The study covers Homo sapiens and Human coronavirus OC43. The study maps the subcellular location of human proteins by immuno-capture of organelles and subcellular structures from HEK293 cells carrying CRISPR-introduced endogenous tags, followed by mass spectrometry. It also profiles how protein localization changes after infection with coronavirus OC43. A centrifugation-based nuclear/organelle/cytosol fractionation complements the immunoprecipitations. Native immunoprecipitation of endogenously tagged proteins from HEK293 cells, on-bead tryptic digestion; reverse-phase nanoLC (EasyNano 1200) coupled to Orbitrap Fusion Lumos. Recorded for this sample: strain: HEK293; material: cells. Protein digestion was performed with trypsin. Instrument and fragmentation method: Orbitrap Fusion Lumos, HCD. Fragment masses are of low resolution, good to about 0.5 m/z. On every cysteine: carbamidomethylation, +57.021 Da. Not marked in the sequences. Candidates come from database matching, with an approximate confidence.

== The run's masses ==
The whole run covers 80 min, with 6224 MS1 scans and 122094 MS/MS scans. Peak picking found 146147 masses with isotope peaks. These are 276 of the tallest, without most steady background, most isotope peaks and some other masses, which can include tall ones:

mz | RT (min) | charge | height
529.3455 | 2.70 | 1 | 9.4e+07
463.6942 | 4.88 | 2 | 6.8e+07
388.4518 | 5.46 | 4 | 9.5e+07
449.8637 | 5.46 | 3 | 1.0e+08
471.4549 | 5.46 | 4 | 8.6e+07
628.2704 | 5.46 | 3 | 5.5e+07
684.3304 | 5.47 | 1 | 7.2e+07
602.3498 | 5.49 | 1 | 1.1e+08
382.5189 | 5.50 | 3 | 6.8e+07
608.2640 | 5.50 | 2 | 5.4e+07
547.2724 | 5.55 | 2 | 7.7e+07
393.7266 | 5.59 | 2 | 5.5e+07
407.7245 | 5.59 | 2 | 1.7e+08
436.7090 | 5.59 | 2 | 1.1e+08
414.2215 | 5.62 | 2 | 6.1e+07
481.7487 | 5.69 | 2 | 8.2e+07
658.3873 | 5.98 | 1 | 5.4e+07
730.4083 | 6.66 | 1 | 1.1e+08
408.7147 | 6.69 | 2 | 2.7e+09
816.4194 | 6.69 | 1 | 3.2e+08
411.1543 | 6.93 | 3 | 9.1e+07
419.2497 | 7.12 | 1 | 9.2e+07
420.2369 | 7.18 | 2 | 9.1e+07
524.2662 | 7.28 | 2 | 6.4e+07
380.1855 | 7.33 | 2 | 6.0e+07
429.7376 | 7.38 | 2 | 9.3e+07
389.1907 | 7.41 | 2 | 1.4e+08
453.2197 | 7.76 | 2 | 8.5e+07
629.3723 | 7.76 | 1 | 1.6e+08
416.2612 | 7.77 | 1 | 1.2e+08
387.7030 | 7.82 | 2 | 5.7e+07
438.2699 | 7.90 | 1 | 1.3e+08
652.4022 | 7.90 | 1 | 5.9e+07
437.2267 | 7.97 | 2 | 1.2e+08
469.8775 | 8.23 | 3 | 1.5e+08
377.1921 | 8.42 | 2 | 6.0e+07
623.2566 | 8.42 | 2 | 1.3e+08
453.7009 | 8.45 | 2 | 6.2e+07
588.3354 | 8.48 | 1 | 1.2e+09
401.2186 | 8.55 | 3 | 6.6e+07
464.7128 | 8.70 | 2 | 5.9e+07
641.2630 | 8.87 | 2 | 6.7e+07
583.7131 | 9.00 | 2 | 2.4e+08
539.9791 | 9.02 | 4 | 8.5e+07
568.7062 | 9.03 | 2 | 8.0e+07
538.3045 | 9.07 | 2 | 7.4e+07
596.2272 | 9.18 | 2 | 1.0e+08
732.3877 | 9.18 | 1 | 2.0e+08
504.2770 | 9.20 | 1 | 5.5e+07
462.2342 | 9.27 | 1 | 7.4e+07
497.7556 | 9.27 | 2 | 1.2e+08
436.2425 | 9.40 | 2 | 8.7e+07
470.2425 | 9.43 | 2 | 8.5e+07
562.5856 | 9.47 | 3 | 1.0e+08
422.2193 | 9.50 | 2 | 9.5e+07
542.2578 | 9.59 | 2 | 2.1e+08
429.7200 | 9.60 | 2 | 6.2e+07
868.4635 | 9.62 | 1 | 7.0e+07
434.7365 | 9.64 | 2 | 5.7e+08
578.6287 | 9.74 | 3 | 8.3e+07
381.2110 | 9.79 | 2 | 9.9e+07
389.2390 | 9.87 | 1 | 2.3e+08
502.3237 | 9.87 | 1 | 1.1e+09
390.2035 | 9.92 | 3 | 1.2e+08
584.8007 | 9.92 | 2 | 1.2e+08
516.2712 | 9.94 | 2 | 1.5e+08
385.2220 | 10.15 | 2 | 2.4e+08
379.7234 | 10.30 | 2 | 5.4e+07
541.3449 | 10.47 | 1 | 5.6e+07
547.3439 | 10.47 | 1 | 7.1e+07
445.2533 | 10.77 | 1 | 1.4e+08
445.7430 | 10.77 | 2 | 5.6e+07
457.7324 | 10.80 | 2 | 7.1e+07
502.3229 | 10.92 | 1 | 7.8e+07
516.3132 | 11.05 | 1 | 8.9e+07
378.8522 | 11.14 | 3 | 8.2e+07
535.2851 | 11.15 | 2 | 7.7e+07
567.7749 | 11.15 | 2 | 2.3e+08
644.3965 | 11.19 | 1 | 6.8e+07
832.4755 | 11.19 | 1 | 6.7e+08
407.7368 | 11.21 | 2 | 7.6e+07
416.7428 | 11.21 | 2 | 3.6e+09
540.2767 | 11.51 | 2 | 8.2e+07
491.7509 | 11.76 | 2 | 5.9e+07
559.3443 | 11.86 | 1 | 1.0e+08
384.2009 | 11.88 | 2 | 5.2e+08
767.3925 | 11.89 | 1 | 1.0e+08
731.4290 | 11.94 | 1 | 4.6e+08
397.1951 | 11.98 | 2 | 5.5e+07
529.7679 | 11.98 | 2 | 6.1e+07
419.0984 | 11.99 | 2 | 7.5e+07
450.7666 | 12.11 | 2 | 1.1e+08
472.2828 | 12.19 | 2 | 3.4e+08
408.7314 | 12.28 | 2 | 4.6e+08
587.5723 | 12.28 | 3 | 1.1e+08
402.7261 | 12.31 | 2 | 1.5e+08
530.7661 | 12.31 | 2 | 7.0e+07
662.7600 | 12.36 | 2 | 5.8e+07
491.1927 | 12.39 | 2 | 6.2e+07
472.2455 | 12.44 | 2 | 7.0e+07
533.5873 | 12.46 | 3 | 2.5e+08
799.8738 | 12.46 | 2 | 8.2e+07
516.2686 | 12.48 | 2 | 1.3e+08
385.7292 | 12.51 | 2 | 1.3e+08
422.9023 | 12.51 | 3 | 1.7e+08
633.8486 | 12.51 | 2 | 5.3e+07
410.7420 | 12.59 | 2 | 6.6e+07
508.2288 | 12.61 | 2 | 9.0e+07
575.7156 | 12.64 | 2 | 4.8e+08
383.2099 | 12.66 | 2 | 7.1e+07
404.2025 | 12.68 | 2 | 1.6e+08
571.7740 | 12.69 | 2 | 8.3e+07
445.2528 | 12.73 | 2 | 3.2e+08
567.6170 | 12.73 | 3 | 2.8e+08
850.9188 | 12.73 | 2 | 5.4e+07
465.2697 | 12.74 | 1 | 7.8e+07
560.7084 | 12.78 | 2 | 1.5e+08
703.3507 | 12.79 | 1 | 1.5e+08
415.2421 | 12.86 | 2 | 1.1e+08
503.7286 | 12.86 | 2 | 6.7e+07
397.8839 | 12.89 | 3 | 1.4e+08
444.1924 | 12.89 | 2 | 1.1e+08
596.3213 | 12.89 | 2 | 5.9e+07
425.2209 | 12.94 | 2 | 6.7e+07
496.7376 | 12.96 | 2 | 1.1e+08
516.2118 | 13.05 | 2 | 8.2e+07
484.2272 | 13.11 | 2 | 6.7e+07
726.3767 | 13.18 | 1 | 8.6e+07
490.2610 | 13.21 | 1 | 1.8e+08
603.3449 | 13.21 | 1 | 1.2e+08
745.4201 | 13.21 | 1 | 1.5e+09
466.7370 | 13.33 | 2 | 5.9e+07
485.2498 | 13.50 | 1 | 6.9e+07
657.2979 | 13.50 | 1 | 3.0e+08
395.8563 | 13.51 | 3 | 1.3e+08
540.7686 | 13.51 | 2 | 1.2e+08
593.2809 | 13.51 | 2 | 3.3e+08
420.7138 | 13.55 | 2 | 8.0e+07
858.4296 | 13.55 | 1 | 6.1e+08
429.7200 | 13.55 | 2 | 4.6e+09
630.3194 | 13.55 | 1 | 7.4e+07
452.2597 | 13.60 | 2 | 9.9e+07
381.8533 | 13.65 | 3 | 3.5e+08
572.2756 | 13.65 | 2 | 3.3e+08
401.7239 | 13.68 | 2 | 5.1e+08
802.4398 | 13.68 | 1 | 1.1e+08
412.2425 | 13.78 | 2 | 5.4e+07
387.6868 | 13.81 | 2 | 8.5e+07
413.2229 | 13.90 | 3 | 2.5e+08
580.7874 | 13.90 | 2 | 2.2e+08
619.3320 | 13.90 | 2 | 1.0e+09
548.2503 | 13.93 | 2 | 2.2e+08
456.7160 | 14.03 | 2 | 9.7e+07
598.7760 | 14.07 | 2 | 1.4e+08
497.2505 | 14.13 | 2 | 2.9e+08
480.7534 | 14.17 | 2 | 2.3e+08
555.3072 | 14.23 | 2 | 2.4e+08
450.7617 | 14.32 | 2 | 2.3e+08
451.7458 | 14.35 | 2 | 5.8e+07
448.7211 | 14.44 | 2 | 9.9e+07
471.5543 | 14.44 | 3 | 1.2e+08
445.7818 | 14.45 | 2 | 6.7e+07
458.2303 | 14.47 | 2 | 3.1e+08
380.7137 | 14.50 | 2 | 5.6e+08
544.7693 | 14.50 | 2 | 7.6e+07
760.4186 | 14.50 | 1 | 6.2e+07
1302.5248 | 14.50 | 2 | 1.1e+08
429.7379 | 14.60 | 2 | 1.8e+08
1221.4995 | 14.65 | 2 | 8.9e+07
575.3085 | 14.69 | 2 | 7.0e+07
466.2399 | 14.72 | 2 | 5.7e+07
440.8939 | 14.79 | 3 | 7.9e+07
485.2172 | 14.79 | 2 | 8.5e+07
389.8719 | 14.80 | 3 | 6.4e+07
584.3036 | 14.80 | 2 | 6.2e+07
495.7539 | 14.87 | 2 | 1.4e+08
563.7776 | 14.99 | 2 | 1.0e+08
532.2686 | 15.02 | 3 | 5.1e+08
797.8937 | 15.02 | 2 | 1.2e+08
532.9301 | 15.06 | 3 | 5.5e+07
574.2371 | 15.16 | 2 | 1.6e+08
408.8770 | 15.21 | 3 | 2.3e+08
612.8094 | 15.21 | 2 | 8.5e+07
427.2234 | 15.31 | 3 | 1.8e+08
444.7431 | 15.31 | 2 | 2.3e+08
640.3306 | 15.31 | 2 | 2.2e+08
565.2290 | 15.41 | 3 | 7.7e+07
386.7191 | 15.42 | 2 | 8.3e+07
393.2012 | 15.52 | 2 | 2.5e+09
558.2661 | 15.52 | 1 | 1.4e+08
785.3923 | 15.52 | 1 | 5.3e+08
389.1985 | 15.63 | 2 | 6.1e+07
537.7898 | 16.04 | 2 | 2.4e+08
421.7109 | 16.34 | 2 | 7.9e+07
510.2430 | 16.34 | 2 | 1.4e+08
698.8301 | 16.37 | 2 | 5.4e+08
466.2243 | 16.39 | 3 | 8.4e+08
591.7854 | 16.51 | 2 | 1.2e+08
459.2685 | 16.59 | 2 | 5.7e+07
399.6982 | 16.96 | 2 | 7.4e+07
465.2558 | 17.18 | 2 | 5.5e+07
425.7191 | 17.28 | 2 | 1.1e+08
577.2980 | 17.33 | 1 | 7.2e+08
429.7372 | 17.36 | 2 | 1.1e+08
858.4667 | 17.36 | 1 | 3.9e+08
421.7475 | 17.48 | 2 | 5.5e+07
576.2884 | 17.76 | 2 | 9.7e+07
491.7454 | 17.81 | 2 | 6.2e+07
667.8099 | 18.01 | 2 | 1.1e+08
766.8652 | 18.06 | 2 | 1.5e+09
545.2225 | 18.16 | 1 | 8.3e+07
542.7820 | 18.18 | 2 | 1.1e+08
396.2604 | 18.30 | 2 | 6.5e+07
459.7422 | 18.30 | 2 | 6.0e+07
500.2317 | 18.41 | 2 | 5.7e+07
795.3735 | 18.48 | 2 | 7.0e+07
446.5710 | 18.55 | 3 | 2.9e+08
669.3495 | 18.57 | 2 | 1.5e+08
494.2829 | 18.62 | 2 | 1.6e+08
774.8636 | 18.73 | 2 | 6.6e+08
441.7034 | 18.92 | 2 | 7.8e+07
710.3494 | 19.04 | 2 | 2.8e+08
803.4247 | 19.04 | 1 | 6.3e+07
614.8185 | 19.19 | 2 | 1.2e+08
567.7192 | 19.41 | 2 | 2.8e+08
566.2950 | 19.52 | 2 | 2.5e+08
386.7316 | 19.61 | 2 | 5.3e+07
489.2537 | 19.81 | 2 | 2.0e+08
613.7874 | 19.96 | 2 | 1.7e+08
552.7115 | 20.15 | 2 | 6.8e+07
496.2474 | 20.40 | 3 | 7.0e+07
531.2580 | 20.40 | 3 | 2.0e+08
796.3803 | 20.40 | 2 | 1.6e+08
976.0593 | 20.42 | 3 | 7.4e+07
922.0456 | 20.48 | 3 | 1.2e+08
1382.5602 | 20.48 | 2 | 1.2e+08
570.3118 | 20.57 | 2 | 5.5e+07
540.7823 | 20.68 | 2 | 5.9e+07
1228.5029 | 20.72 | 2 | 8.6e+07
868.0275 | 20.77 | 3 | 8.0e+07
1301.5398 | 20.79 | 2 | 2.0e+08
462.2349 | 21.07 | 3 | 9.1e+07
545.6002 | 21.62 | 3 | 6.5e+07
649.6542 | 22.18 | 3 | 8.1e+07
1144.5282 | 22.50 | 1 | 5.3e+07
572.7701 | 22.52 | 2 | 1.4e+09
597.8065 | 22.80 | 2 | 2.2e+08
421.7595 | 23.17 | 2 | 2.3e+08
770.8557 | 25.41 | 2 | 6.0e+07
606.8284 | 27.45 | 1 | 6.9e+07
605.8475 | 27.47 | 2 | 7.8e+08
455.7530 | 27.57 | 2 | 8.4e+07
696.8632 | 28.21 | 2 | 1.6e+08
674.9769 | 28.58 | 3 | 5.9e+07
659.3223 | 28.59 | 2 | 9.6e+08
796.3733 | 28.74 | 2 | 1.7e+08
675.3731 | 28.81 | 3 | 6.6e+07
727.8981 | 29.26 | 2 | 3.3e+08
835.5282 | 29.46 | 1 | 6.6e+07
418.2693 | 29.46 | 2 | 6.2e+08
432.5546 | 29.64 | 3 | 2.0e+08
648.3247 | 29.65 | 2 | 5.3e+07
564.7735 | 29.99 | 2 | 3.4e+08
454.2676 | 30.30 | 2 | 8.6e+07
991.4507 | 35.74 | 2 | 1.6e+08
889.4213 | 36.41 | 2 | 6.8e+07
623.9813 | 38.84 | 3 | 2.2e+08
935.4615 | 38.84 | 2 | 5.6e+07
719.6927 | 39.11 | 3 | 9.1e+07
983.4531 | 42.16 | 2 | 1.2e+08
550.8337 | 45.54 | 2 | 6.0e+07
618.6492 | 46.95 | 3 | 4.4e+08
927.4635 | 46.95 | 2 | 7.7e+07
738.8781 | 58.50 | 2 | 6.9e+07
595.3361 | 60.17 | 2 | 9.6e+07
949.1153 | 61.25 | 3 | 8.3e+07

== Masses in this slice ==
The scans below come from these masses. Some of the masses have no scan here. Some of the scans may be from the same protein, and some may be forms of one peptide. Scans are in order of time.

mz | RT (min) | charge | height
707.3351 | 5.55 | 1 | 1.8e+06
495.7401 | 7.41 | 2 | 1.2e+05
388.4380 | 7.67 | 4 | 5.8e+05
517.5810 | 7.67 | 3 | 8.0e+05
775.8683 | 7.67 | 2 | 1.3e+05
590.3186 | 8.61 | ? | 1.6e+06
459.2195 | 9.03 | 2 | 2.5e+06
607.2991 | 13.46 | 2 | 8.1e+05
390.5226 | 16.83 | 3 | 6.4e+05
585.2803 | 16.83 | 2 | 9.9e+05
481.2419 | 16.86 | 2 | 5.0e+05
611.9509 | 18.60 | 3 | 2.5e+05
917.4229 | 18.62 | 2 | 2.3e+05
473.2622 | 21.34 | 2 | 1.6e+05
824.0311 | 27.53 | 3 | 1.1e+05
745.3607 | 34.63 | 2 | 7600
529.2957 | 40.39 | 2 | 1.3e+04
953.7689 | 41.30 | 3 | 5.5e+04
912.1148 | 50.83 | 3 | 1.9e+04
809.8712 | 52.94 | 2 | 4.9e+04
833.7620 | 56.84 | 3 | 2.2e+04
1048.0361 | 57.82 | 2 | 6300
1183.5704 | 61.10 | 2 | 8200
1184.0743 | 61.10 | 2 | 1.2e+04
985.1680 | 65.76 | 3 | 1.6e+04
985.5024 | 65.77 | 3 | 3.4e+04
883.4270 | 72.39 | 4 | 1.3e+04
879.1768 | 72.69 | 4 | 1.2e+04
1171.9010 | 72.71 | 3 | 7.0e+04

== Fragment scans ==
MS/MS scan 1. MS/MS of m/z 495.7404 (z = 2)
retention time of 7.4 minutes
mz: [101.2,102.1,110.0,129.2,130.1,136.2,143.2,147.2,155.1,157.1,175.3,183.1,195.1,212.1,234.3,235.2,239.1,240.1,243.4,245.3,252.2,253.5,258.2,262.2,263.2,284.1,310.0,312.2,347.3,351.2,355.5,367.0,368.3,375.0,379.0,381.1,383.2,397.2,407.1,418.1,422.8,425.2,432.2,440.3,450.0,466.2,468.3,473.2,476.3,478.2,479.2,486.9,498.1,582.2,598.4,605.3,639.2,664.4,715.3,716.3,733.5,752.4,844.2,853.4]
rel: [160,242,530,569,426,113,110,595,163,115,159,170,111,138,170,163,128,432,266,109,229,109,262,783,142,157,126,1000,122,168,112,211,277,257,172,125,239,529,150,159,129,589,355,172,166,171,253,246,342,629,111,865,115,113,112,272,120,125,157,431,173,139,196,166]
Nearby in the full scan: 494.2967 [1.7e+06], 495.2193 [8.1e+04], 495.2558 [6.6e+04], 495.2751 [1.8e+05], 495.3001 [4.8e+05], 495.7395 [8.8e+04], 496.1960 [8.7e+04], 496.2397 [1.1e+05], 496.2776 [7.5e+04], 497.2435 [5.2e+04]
Interpreted peaks:
147.2  y1
262.2  y2
476.3  y4
605.3  y5
733.5  y6
258.2  b2
129.2  y1-H2O
715.3  y6-H2O
240.1  b2-H2O
368.3  b3-H2O
498.1  b4-NH3
598.4  b5-H2O
102.1  a1
486.9  p-H2O++
Rank 1: EQQETIDK
Confidence in the match: 0.99
Runners-up: none found
From: Centromere-associated protein E (CENPE, Q02224)

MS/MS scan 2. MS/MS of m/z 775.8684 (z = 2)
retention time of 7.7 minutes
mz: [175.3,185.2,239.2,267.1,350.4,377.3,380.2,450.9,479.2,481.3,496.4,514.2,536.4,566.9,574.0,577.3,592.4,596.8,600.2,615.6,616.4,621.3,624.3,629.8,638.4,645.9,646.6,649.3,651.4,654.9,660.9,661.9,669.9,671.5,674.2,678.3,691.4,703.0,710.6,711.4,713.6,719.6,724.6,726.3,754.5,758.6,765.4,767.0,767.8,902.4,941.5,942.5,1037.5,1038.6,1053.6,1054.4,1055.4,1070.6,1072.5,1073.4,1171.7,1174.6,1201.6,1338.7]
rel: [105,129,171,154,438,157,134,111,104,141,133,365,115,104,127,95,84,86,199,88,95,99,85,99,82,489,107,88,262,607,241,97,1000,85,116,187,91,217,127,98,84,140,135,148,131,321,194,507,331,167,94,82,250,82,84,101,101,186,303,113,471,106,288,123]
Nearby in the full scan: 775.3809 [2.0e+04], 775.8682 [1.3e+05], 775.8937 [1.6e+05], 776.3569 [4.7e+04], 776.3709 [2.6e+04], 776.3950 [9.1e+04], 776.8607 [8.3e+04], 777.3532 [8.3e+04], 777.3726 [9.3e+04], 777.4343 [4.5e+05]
Interpreted peaks:
175.3  y1
600.2  y5
713.6  y6
941.5  y8
1070.6  y9
1171.7  y10
654.9  y11++
719.6  y12++
380.2  b3
481.3  b4
645.9  y11-H2O++
592.4  b5-H2O
767.0  p-H2O++
Rank 1: IEHTENNLSSNHR
Confidence in the match: 0.99
Runners-up: none found
From: Isoform 2 of Uncharacterized protein C9orf85 (C9orf85, Q96MD7-1)

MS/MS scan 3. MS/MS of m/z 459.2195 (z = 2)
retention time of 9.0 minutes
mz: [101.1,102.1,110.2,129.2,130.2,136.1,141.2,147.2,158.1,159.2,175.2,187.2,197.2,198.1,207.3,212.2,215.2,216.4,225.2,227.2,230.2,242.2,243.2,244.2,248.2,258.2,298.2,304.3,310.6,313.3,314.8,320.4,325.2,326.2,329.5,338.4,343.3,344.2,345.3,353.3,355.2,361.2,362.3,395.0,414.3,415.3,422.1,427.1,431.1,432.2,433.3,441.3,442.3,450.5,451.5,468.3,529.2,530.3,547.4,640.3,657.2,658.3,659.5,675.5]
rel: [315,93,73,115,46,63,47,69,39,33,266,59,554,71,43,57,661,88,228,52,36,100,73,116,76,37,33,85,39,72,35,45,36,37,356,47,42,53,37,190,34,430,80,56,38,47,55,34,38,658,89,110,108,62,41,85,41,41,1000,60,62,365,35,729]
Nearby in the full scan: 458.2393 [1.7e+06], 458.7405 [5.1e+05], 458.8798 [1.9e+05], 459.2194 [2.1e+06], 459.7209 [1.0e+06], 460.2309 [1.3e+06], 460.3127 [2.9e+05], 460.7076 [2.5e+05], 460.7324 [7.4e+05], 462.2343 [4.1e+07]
Interpreted peaks:
175.2  y1
304.3  y2
361.2  y3
432.2  y4
547.4  y5
675.5  y6
158.1  y1-NH3
344.2  y3-NH3
414.3  y4-H2O
415.3  y4-NH3
530.3  y5-NH3
225.2  b2-H2O
353.3  b3-H2O
468.3  b4-H2O
215.2  a2
362.3  y3 iso1
433.3  y4 iso1
Rank 1: ELQDAGER
Confidence in the match: 0.99
Runners-up: none found
From: Kinesin-like protein KIF7 (KIF7, Q2M1P5)

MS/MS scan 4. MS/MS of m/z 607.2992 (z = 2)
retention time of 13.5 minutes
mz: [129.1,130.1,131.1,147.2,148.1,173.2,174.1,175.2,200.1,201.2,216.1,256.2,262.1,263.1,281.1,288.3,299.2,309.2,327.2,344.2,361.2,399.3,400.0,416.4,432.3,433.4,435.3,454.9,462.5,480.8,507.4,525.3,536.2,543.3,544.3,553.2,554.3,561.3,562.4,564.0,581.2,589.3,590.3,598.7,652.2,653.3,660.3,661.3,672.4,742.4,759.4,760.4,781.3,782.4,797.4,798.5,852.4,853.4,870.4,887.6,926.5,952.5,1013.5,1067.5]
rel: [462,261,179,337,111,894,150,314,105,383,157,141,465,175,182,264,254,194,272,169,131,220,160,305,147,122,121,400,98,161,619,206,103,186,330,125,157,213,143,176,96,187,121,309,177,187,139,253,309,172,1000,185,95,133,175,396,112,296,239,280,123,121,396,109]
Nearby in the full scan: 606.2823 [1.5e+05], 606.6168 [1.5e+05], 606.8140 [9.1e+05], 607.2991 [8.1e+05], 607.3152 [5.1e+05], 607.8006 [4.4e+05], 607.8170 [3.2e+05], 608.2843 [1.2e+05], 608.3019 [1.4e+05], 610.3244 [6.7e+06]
Interpreted peaks:
175.2  y1
288.3  y2
416.4  y3
544.3  y4
672.4  y5
759.4  y6
887.6  y7
256.2  b3
327.2  b4
798.5  b8
926.5  b9
399.3  y3-NH3
742.4  y6-NH3
309.2  b4-H2O
525.3  b6-NH3
653.3  b7-NH3
781.3  b8-NH3
299.2  a4
598.7  p-H2O++
760.4  y6 iso1
Rank 1: [-17.0265]-QGSAQSQQQIR
Confidence in the match: 0.99
Runners-up: none found
From: Kinesin-like protein KIF7 (KIF7, Q2M1P5)

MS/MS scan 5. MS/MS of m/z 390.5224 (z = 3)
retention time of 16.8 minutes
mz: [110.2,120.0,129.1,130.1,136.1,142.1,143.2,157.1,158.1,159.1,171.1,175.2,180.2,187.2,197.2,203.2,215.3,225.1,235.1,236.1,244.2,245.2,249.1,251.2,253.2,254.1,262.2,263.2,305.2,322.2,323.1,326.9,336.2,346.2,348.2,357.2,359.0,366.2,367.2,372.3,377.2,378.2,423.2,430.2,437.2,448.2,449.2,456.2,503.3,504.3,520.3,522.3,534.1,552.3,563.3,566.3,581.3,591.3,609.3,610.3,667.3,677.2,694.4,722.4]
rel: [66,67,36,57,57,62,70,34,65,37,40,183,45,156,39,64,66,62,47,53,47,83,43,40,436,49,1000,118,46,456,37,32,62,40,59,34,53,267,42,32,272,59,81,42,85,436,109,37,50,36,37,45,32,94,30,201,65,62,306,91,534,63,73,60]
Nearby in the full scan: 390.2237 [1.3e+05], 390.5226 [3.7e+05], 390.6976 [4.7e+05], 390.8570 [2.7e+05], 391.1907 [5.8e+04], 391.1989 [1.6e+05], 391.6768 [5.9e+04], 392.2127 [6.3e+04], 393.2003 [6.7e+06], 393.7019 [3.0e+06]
Interpreted peaks:
175.2  y1
262.2  y2
377.2  y3
448.2  y4
253.2  b2
366.2  b3
423.2  b4
552.3  b5
609.3  b6
305.2  b6++
722.4  b7
157.1  y1-H2O
158.1  y1-NH3
244.2  y2-H2O
245.2  y2-NH3
235.1  b2-H2O
348.2  b3-H2O
591.3  b6-H2O
110.2  immonium H
367.2  b3 iso1
378.2  y3 iso1
449.2  y4 iso1
610.3  b6 iso1
Rank 1: DHLGEGLADSR
Confidence in the match: 0.99
Runners-up: none found
From: Kinesin-like protein KIF7 (KIF7, Q2M1P5)

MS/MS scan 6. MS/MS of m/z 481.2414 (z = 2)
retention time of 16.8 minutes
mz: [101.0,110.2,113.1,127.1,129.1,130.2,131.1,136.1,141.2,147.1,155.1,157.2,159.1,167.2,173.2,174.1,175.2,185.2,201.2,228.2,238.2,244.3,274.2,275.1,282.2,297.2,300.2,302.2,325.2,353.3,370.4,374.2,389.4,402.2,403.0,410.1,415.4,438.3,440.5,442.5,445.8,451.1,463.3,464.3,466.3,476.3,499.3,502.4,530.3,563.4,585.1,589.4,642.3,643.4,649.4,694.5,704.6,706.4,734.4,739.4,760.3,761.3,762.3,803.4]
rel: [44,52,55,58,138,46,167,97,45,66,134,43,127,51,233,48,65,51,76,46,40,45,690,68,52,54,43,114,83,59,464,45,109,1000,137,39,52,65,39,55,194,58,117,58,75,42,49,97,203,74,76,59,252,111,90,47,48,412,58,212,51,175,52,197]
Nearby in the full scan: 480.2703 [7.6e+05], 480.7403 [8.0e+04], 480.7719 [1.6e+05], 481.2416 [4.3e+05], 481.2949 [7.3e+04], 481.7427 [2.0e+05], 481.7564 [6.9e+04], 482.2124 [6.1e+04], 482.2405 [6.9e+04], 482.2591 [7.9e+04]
Interpreted peaks:
175.2  y1
274.2  y2
389.4  y3
502.4  y4
649.4  y5
325.2  y5++
706.4  y6
803.4  y7
402.2  y7++
445.8  y8++
159.1  b2
157.2  y1-H2O
238.2  b3-H2O
131.1  a2
228.2  a3
Rank 1: ASPGM[+15.9949]IDVR
Confidence in the match: 0.99
Runners-up: none found
From: Kinesin-like protein KIF7 (KIF7, Q2M1P5)

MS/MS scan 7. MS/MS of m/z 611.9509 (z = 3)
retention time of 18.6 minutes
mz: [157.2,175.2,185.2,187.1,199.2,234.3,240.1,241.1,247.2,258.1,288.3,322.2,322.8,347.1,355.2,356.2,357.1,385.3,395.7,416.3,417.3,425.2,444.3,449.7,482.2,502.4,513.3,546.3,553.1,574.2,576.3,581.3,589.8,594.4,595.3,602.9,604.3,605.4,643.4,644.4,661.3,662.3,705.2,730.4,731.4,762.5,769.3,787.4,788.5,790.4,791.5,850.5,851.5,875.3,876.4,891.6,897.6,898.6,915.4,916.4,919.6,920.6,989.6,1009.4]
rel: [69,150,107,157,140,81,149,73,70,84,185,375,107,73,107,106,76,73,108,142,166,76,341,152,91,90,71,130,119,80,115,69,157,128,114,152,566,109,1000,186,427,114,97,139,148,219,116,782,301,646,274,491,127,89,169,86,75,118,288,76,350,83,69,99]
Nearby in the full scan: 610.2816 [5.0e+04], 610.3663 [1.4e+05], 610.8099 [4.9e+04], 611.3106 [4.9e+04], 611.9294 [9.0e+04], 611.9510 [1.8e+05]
Interpreted peaks:
175.2  y1
288.3  y2
417.3  y3
546.3  y4
643.4  y5
322.2  y5++
730.4  y6
787.4  y7
915.4  y8
444.3  b4
604.3  b5
661.3  b6
790.4  b7
395.7  b7++
919.6  b8
553.1  b10++
897.6  y8-H2O
416.3  a4
576.3  a5
605.4  b5 iso1
644.4  y5 iso1
662.3  b6 iso1
788.5  y7 iso1
791.5  b7 iso1
916.4  y8 iso1
920.6  b8 iso1
Rank 1: RSSLCGEEQGSPEELR
Confidence in the match: 0.99
Runners-up: none found
From: Kinesin-like protein KIF7 (KIF7, Q2M1P5)

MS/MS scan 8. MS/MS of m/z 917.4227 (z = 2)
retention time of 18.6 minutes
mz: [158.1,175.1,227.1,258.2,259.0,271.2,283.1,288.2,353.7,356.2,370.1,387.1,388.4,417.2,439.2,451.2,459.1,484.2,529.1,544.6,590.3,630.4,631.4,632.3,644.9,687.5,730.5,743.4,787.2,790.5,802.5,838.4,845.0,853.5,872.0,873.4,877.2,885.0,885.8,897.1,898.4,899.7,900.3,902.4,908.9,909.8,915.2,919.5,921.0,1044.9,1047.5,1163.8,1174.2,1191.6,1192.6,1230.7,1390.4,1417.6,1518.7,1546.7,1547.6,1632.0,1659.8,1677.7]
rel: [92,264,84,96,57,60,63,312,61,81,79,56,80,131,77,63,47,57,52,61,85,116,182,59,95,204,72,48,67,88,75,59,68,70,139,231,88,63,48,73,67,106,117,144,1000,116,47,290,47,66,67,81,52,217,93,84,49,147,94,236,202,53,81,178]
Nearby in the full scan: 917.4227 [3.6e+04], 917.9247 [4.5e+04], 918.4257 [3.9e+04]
Same neutral mass as scan 7, in a different charge state and at about the same time. Shared peaks include that scan's b7, b8, y1, y2, y3 and y6.
Interpreted peaks:
175.1  y1
288.2  y2
417.2  y3
730.5  y6
1230.7  y11
1677.7  y15
790.5  b7
919.5  b8
1047.5  b9
1191.6  b11
644.9  b12++
1417.6  b13
1546.7  b14
1659.8  b15
158.1  y1-NH3
271.2  y2-NH3
898.4  y8-NH3
743.4  y13-H2O++
227.1  b2-NH3
902.4  b8-NH3
1518.7  a14
1192.6  b11 iso1
1547.6  b14 iso1
Rank 1: RSSLCGEEQGSPEELR
Confidence in the match: 0.99
Runners-up: none found
From: Kinesin-like protein KIF7 (KIF7, Q2M1P5)

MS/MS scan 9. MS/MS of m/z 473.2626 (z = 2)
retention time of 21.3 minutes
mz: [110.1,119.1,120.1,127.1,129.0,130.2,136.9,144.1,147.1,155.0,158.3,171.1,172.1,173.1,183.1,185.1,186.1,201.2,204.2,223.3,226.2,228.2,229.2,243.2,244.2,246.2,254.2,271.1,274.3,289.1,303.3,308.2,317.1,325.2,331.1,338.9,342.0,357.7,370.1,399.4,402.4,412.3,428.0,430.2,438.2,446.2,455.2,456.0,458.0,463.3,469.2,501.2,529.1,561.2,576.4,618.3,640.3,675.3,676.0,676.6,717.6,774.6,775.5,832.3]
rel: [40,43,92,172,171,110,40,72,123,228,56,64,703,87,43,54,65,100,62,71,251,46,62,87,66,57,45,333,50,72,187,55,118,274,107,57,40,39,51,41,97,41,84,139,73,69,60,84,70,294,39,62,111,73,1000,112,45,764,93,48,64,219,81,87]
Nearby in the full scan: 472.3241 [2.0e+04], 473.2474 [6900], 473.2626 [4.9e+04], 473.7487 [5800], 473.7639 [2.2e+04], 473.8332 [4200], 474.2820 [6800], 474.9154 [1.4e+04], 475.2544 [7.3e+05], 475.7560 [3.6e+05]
Interpreted peaks:
147.1  y1
246.2  y2
303.3  y3
463.3  y4
576.4  y5
675.3  y6
774.6  y7
172.1  b2
271.1  b3
370.1  b4
228.2  y2-H2O
229.2  y2-NH3
446.2  y4-NH3
155.0  b2-NH3
254.2  b3-NH3
144.1  a2
243.2  a3
775.5  y7 iso1
Rank 1: GNVVLCGVK
Confidence in the match: 0.99
Runners-up: none found
From: Kinesin-like protein KIF7 (KIF7, Q2M1P5)

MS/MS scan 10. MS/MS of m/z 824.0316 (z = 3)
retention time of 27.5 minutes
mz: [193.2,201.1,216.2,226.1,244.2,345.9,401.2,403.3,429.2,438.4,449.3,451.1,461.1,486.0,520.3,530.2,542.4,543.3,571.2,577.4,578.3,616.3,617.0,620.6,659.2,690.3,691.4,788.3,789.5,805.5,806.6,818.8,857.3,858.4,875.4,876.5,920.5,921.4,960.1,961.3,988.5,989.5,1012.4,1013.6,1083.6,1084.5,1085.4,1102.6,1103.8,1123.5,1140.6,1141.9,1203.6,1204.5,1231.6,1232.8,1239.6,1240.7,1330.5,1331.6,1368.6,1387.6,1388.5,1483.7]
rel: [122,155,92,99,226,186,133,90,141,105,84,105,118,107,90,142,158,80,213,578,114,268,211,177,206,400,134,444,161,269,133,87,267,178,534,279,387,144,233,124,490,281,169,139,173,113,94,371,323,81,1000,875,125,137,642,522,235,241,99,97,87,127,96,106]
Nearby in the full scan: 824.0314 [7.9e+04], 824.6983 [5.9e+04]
Interpreted peaks:
520.3  y4
577.4  y5
690.3  y6
345.9  y6++
805.5  y7
403.3  y7++
920.5  y8
1083.6  y9
542.4  y9++
1140.6  y10
571.2  y10++
1239.6  y11
620.6  y11++
1368.6  y12
401.2  b3
201.1  b3++
530.2  b4
659.2  b5
788.3  b6
875.4  b7
438.4  b7++
988.5  b8
1102.6  b9
1231.6  b10
616.3  b10++
1330.5  b11
1387.6  b12
857.3  b7-H2O
578.3  y5 iso1
691.4  y6 iso1
789.5  b6 iso1
806.6  y7 iso1
876.5  b7 iso1
921.4  y8 iso1
989.5  b8 iso1
1103.8  b9 iso1
1331.6  b11 iso1
1388.5  b12 iso1
Rank 1: REDEEESLNEVGYDDIGGCRK
Confidence in the match: 0.99
Runners-up: none found
From: Transitional endoplasmic reticulum ATPase (VCP, P55072)

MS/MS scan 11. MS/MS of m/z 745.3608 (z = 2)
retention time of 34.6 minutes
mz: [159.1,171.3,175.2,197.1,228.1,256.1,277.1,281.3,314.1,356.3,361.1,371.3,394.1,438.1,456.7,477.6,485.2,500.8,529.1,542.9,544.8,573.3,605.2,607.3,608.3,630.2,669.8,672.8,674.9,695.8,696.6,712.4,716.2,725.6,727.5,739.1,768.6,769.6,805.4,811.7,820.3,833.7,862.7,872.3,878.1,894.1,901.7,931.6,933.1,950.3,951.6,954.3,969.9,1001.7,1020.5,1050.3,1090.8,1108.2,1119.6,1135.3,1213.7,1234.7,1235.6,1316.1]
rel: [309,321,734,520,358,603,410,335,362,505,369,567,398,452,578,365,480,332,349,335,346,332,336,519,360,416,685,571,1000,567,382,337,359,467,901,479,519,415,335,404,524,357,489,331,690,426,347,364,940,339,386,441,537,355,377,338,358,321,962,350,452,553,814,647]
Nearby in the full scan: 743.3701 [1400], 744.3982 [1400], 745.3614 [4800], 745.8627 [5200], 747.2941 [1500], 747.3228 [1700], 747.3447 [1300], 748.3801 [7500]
Interpreted peaks:
175.2  y1
361.1  y3
820.3  y7
1119.6  y9
1234.7  y10
256.1  b2
371.3  b3
228.1  a2
159.1  immonium W
Rank 1: VRDWLCAVEGER
Confidence in the match: 0.99
Runners-up: none found
From: Kinesin-like protein KIF7 (KIF7, Q2M1P5)

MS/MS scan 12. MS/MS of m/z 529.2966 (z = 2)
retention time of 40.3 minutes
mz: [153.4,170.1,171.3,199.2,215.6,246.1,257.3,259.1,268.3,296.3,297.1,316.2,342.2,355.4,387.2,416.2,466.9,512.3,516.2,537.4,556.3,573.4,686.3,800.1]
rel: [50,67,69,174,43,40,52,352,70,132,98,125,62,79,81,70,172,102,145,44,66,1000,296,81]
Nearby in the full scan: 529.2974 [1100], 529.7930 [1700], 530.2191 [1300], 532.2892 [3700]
Interpreted peaks:
387.2  y3
516.2  y4
573.4  y5
686.3  y6
259.1  b2
556.3  y5-NH3
Rank 1: EELIGELVR
Confidence in the match: 0.99
Runners-up: none found
From: Kinesin-like protein KIF7 (KIF7, Q2M1P5)

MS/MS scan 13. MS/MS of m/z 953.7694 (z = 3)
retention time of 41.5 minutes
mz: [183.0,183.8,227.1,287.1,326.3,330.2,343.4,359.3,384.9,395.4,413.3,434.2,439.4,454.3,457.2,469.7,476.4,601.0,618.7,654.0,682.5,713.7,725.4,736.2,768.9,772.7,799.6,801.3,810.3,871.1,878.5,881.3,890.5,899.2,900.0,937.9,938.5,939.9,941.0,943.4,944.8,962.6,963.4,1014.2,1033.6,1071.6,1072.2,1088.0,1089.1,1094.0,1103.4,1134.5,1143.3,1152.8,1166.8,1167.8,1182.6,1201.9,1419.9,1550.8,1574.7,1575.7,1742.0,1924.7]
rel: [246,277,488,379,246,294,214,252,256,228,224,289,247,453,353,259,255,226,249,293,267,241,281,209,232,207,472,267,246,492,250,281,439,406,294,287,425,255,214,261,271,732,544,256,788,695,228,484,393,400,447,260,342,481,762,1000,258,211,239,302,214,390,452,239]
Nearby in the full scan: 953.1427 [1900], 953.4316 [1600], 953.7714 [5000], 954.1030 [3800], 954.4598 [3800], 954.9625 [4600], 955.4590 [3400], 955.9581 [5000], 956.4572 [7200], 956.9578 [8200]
Interpreted peaks: no assignments
Rank 1: no peptide assigned

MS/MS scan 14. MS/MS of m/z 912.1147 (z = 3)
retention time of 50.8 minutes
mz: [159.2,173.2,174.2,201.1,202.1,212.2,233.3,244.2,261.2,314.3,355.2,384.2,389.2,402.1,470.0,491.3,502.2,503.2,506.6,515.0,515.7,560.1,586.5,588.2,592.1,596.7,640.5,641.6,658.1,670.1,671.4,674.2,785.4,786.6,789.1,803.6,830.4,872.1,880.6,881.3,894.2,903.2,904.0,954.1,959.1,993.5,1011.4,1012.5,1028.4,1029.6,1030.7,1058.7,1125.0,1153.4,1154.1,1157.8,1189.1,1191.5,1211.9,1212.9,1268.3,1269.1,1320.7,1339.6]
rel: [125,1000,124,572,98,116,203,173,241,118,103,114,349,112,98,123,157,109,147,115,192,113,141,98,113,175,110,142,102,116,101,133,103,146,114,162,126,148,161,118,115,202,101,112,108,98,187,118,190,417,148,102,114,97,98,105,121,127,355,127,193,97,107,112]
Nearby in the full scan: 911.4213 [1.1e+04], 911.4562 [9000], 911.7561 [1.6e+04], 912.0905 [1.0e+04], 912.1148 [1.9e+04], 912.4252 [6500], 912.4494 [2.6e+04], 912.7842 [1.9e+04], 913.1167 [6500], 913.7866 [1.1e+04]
Interpreted peaks:
261.2  y2
389.2  y4
502.2  y5
803.6  y8
1028.4  y10
515.0  y10++
786.6  y15++
880.6  y17++
954.1  y18++
1125.0  y21++
201.1  b2
314.3  b3
785.4  y8-H2O
173.2  a2
674.2  y7 or y19+++
Rank 1: SLLDGTQLFTSHDYGAPQEATLGANK
Confidence in the match: 0.99
Runners-up: none found
From: Peptidyl-prolyl cis-trans isomerase FKBP10 (FKBP10, Q96AY3)

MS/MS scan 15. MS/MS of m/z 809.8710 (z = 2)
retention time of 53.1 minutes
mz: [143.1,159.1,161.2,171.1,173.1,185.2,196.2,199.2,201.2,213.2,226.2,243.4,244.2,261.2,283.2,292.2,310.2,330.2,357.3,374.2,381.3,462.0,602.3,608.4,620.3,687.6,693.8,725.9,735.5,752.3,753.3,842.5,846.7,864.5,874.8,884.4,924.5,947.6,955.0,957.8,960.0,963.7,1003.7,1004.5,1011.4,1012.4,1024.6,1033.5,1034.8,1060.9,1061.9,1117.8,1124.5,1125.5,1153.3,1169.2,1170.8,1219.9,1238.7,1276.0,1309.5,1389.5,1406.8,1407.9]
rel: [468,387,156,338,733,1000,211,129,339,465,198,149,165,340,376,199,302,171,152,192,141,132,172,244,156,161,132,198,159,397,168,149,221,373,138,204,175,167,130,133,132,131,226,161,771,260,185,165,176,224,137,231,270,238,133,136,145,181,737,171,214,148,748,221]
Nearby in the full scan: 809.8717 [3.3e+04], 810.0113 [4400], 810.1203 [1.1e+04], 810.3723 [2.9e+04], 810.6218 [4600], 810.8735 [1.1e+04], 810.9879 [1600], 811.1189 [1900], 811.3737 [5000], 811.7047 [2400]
Interpreted peaks:
261.2  y2
374.2  y3
620.3  y5
735.5  y6
864.5  y7
1011.4  y8
1124.5  y9
1238.7  y10
1309.5  y11
1406.8  y12
752.3  y13++
213.2  b2
310.2  b3
381.3  b4
608.4  b6
884.4  b8
244.2  y2-NH3
357.3  y3-NH3
602.3  y5-H2O
292.2  b3-H2O
185.2  a2
1012.4  y8 iso1
1125.5  y9 iso1
1407.9  y12 iso1
Rank 1: DPPANLFEDMDLNK
Confidence in the match: 0.99
Runners-up: none found
From: Peptidyl-prolyl cis-trans isomerase FKBP10 (FKBP10, Q96AY3)

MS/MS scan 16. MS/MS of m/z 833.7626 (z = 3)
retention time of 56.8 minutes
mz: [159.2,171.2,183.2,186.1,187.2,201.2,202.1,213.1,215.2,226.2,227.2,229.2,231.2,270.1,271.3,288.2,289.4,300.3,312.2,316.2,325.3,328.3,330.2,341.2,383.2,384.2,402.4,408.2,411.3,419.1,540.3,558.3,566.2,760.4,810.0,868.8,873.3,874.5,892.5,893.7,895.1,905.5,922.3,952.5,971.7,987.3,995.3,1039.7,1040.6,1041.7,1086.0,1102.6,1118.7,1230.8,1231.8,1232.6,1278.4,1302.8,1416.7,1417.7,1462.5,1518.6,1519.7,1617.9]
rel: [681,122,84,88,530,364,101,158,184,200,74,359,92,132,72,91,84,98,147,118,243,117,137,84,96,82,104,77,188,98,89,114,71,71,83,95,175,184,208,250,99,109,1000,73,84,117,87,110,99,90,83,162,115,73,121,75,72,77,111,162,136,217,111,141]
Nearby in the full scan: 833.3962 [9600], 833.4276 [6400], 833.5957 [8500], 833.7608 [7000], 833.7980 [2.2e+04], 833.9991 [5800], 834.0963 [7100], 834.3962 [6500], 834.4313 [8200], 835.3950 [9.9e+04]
Interpreted peaks: no assignments
Rank 1: not identified

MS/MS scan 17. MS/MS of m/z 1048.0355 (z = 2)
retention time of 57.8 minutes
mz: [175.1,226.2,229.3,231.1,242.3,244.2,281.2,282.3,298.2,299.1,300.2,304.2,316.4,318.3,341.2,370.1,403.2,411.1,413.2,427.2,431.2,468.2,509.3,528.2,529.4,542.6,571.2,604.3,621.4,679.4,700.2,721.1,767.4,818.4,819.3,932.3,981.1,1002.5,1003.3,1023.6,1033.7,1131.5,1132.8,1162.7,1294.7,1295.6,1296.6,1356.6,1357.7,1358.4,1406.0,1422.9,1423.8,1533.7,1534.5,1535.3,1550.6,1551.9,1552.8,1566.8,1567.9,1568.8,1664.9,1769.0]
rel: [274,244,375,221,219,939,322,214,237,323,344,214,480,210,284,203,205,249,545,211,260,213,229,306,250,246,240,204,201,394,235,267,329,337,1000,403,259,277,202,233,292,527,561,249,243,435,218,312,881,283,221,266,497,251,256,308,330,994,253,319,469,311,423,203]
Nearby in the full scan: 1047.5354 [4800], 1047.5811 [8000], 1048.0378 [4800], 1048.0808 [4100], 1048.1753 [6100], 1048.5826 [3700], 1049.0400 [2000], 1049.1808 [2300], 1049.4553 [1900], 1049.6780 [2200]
Interpreted peaks:
175.1  y1
304.2  y2
819.3  y7
932.3  y8
1132.8  y10
1295.6  y11
1423.8  y12
1551.9  y13
1664.9  y14
231.1  b2
318.3  b3
431.2  b4
300.2  b3-H2O
413.2  b4-H2O
403.2  a4
1296.6  y11 iso1
1552.8  y13 iso1
Rank 1: TESLIQQYEAISLLN[+0.9840]SER
Confidence in the match: 0.80
Runners-up: none found
From: Microtubule-actin cross-linking factor 1, isoforms 1/2/3/4/5 (MACF1, Q9UPN3), if the peptide is right

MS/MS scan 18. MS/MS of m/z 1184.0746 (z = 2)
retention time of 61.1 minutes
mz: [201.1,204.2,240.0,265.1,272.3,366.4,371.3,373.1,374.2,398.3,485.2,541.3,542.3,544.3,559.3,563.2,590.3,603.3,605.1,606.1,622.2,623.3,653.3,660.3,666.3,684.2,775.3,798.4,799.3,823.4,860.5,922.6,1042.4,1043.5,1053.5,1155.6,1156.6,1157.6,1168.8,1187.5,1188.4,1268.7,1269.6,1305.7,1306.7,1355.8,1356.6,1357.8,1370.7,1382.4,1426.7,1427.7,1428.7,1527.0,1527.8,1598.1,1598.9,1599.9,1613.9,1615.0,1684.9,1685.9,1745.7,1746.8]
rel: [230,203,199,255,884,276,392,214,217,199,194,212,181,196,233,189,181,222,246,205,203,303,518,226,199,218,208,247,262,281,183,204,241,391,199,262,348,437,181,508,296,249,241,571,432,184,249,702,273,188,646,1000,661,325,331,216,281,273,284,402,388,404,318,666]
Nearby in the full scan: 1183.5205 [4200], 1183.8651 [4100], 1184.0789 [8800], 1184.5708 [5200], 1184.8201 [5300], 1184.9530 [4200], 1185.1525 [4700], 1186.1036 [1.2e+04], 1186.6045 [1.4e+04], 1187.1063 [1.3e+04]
Interpreted peaks:
272.3  y2
371.3  y3
541.3  y5
799.3  y7
1043.5  y9
1156.6  y10
1356.6  y12
1427.7  y13
1527.0  y14
1613.9  y15
1684.9  y16
265.1  b2
366.4  b3
823.4  b8-H2O
922.6  b9-H2O
1428.7  y13 iso1
1527.8  y14 iso1
1685.9  y16 iso1
Rank 1: TYTMGEASVASLLEDEQ[+0.9840]GIVPR
Confidence in the match: 0.85
Runners-up: none found
From: Kinesin-like protein KIF7 (KIF7, Q2M1P5)

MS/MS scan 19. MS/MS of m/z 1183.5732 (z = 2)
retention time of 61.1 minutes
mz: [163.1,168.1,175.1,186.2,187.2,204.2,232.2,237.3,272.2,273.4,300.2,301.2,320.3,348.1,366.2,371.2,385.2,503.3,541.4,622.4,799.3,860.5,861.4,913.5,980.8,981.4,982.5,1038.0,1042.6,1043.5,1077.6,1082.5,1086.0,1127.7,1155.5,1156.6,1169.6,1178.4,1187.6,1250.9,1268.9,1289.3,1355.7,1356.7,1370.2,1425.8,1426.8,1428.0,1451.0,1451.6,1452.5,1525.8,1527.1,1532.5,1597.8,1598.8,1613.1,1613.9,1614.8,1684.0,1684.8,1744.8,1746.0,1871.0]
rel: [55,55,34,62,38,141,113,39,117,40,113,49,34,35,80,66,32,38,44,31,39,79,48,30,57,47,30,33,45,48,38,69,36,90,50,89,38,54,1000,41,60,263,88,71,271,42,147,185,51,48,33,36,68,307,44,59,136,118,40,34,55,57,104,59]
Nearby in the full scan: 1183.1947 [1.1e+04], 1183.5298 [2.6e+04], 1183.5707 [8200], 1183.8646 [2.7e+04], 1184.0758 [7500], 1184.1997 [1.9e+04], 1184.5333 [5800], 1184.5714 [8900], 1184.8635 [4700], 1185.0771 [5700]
Relative to scan 18, this peptide measures about 1.00 Da lighter. The peaks in common include scan 18's b3, y2, y3 and y5.
Interpreted peaks:
175.1  y1
272.2  y2
371.2  y3
541.4  y5
913.5  y8
1042.6  y9
1155.5  y10
1355.7  y12
1426.8  y13
1525.8  y14
1684.0  y16
366.2  b3
348.1  b3-H2O
237.3  a2
1425.8  a14
1356.7  y12 iso1
Rank 1: TYTMGEASVASLLEDEQGIVPR
Confidence in the match: 0.90
Runners-up: none found
From: Kinesin-like protein KIF7 (KIF7, Q2M1P5)

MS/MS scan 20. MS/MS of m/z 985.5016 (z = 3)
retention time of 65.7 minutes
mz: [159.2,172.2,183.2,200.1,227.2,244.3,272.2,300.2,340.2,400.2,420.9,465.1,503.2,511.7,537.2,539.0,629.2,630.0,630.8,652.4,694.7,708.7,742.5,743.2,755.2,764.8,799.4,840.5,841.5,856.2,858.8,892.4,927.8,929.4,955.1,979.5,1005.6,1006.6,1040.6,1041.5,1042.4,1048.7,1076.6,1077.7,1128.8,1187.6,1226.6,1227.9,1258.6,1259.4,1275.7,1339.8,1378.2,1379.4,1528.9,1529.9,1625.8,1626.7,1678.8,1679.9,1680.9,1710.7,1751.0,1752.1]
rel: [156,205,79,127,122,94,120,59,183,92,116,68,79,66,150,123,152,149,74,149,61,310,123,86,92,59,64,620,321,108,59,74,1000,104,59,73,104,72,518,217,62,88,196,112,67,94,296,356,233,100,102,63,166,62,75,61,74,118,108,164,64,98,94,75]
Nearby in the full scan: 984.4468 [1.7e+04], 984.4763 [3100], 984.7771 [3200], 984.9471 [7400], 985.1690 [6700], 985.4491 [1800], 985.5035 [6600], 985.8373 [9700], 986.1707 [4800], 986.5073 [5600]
Interpreted peaks:
272.2  y2
400.2  y4
840.5  y8
420.9  y8++
1040.6  y10
1226.6  y11
1339.8  y12
1678.8  y15
1378.2  y25++
200.1  b2
183.2  b2-NH3
1187.6  b11-H2O
1258.6  b12-H2O
799.4  b15-H2O++
856.2  b16-H2O++
1005.6  b18-H2O++
172.2  y3++ or a2
927.8  y9 or b26+++
979.5  p-H2O+++
159.2  immonium W
841.5  y8 iso1
1041.5  y10 iso1
Rank 1: QAPGN[+0.9840]EDELHLAPELLWLSPLTEGAPR
Confidence in the match: 0.20
Runners-up: QAPGNEDELHLAPELLWLSPLTEGAPR as its M+1 isotope, 0.15
From: Kinesin-like protein KIF7 (KIF7, Q2M1P5), if the peptide is right

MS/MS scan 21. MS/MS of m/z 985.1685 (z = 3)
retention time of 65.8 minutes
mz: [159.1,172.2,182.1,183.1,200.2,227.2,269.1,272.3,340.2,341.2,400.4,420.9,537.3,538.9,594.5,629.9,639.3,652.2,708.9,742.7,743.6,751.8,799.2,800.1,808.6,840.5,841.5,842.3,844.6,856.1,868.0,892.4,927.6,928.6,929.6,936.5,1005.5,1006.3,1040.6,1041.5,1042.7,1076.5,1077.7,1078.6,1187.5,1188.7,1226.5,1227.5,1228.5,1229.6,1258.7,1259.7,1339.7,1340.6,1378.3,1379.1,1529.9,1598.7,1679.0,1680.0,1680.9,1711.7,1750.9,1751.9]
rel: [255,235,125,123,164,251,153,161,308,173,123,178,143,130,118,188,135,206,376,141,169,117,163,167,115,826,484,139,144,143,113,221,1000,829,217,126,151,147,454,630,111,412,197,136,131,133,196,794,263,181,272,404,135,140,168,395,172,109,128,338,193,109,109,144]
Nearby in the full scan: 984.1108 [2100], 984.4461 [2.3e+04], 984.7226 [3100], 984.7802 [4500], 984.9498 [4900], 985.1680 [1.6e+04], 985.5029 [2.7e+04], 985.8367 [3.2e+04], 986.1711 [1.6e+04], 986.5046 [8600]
Interpreted peaks:
272.3  y2
400.4  y4
743.6  y7
840.5  y8
420.9  y8++
927.6  y9
1040.6  y10
1226.5  y11
1339.7  y12
1679.0  y15
200.2  b2
751.8  b14++
182.1  b2-H2O
936.5  b9-H2O
1187.5  b11-NH3
1258.7  b12-NH3
269.1  a3
172.2  a2 or y3++
159.1  immonium W
841.5  y8 iso1
1340.6  y12 iso1
Rank 1: QAPGNEDELHLAPELLWLSPLTEGAPR
Confidence in the match: 0.99
Runners-up: none found
From: Kinesin-like protein KIF7 (KIF7, Q2M1P5)

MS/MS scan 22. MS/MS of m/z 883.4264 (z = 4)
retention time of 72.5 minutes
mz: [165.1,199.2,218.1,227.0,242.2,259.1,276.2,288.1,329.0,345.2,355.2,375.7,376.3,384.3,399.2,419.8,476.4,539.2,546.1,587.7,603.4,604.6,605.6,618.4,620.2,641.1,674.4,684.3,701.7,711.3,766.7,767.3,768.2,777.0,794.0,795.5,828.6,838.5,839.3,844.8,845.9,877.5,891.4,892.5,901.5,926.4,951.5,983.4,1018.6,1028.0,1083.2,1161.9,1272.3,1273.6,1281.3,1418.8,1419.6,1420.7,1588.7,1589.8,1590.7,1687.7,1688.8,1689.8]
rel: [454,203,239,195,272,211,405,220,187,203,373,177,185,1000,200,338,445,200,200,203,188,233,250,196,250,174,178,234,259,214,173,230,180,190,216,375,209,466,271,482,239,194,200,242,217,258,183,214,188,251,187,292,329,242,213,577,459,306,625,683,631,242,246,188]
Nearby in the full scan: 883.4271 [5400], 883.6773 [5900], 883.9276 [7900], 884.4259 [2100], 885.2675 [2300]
Interpreted peaks:
218.1  y2
355.2  y3
539.2  y5
1272.3  y11
1589.8  y14
844.8  y15++
901.5  y16++
983.4  y17++
1018.6  y18++
1083.2  y19++
1161.9  y21++
1028.0  y28+++
276.2  b2
620.2  b6
767.3  b7
384.3  b7++
838.5  b8
419.8  b8++
951.5  b9
476.4  b9++
1588.7  b29++
259.1  b2-NH3
345.2  b3-H2O
795.5  y14++ or y7-NH3
892.5  y16-H2O++ or y24-H2O+++
839.3  b8 iso1
1590.7  y14 iso1
Rank 1: FQSSAVM[+15.9949]ALQEASEAYLVGLFEDTN[+0.9840]LCAIHAK
Confidence in the match: 0.60
Runners-up: none found
From: Histone H3.2 (H3C15, Q71DI3), if the peptide is right

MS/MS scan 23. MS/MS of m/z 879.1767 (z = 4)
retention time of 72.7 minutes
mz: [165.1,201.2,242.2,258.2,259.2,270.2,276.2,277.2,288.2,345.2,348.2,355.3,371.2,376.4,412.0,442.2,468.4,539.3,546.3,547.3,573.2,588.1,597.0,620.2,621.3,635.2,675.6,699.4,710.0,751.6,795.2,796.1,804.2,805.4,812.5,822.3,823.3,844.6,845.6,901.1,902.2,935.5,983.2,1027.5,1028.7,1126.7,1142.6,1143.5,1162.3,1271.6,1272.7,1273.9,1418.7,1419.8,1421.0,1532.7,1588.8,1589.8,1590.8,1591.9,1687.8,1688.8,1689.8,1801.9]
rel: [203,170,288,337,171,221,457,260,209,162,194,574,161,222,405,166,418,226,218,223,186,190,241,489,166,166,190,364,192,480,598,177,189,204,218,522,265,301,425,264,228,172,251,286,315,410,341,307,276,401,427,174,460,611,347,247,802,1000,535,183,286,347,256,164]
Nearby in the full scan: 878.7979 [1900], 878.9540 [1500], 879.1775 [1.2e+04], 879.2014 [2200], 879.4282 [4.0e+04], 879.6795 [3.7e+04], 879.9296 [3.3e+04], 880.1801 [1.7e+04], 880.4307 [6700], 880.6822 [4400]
Interpreted peaks:
355.3  y3
468.4  y4
539.3  y5
270.2  y5++
699.4  y6
812.5  y7
1027.5  y9
1142.6  y10
1271.6  y11
1418.7  y12
710.0  y12++
1588.8  y14
795.2  y14++
1687.8  y15
844.6  y15++
901.1  y16++
276.2  b2
620.2  b6
376.4  b7++
822.3  b8
412.0  b8++
935.5  b9
597.0  b11++
201.2  y2-NH3
258.2  b2-H2O
345.2  b3-H2O
805.4  b8-NH3
1532.7  b15-H2O or y28++
621.3  b6 iso1
823.3  b8 iso1
1143.5  y10 iso1
1688.8  y15 iso1
Rank 1: FQSSAVMALQEASEAYLVGLFEDTNLCAIHAK
Confidence in the match: 0.99
Runners-up: none found
From: Histone H3.2 (H3C15, Q71DI3)

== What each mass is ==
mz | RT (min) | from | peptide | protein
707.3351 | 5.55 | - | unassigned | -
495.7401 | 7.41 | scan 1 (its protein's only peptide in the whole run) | EQQETIDK | CENPE (rests on one peptide)
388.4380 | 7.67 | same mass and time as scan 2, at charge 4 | IEHTENNLSSNHR | C9orf85
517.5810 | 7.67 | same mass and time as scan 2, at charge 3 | IEHTENNLSSNHR | C9orf85
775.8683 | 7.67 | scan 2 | IEHTENNLSSNHR | C9orf85
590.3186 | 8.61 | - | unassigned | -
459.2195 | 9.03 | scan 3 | ELQDAGER | KIF7
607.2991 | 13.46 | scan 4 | [-17.0265]-QGSAQSQQQIR | KIF7
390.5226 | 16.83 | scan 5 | DHLGEGLADSR | KIF7
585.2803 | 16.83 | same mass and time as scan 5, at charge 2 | DHLGEGLADSR | KIF7
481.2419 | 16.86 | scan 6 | ASPGM[+15.9949]IDVR | KIF7
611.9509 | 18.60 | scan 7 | RSSLCGEEQGSPEELR | KIF7
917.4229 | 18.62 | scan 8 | RSSLCGEEQGSPEELR | KIF7
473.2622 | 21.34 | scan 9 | GNVVLCGVK | KIF7
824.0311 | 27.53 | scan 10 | REDEEESLNEVGYDDIGGCRK | VCP
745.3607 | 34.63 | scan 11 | VRDWLCAVEGER | KIF7
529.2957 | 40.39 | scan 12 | EELIGELVR | KIF7
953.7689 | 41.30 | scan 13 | unassigned | -
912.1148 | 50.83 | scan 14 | SLLDGTQLFTSHDYGAPQEATLGANK | FKBP10
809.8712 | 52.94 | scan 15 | DPPANLFEDMDLNK | FKBP10
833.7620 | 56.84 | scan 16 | unassigned | -
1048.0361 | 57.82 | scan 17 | TESLIQQYEAISLLN[+0.9840]SER (uncertain) | MACF1, if the peptide is right
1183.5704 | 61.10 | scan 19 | TYTMGEASVASLLEDEQGIVPR | KIF7
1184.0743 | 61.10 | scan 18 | TYTMGEASVASLLEDEQ[+0.9840]GIVPR | KIF7
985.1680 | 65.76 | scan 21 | QAPGNEDELHLAPELLWLSPLTEGAPR | KIF7
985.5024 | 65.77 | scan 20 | QAPGN[+0.9840]EDELHLAPELLWLSPLTEGAPR (only a guess) | KIF7, if the peptide is right
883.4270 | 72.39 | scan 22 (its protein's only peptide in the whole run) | FQSSAVM[+15.9949]ALQEASEAYLVGLFEDTN[+0.9840]LCAIHAK (uncertain) | H3C15, if the peptide is right (rests on one peptide)
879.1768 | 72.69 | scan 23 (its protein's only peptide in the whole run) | FQSSAVMALQEASEAYLVGLFEDTNLCAIHAK | H3C15 (rests on one peptide)
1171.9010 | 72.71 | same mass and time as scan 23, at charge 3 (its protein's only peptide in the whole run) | FQSSAVMALQEASEAYLVGLFEDTNLCAIHAK | H3C15 (rests on one peptide)

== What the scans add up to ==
- Scans 3, 4, 5, 6, 7, 8, 9, 11, 12, 18, 19 and 21: 10 peptides of Kinesin-like protein KIF7 (KIF7, Q2M1P5). These scans cover residues 101-122, 174-182, 440-451, 721-729, 773-780, 994-1004, 1173-1183, 1234-1260, 1279-1294 and 1331-1339 of its 1343 residues. Scan 20 may belong here too.
- Scans 14 and 15: 2 peptides of Peptidyl-prolyl cis-trans isomerase FKBP10 (FKBP10, Q96AY3). These scans cover residues 409-434 and 500-513 of its 582 residues.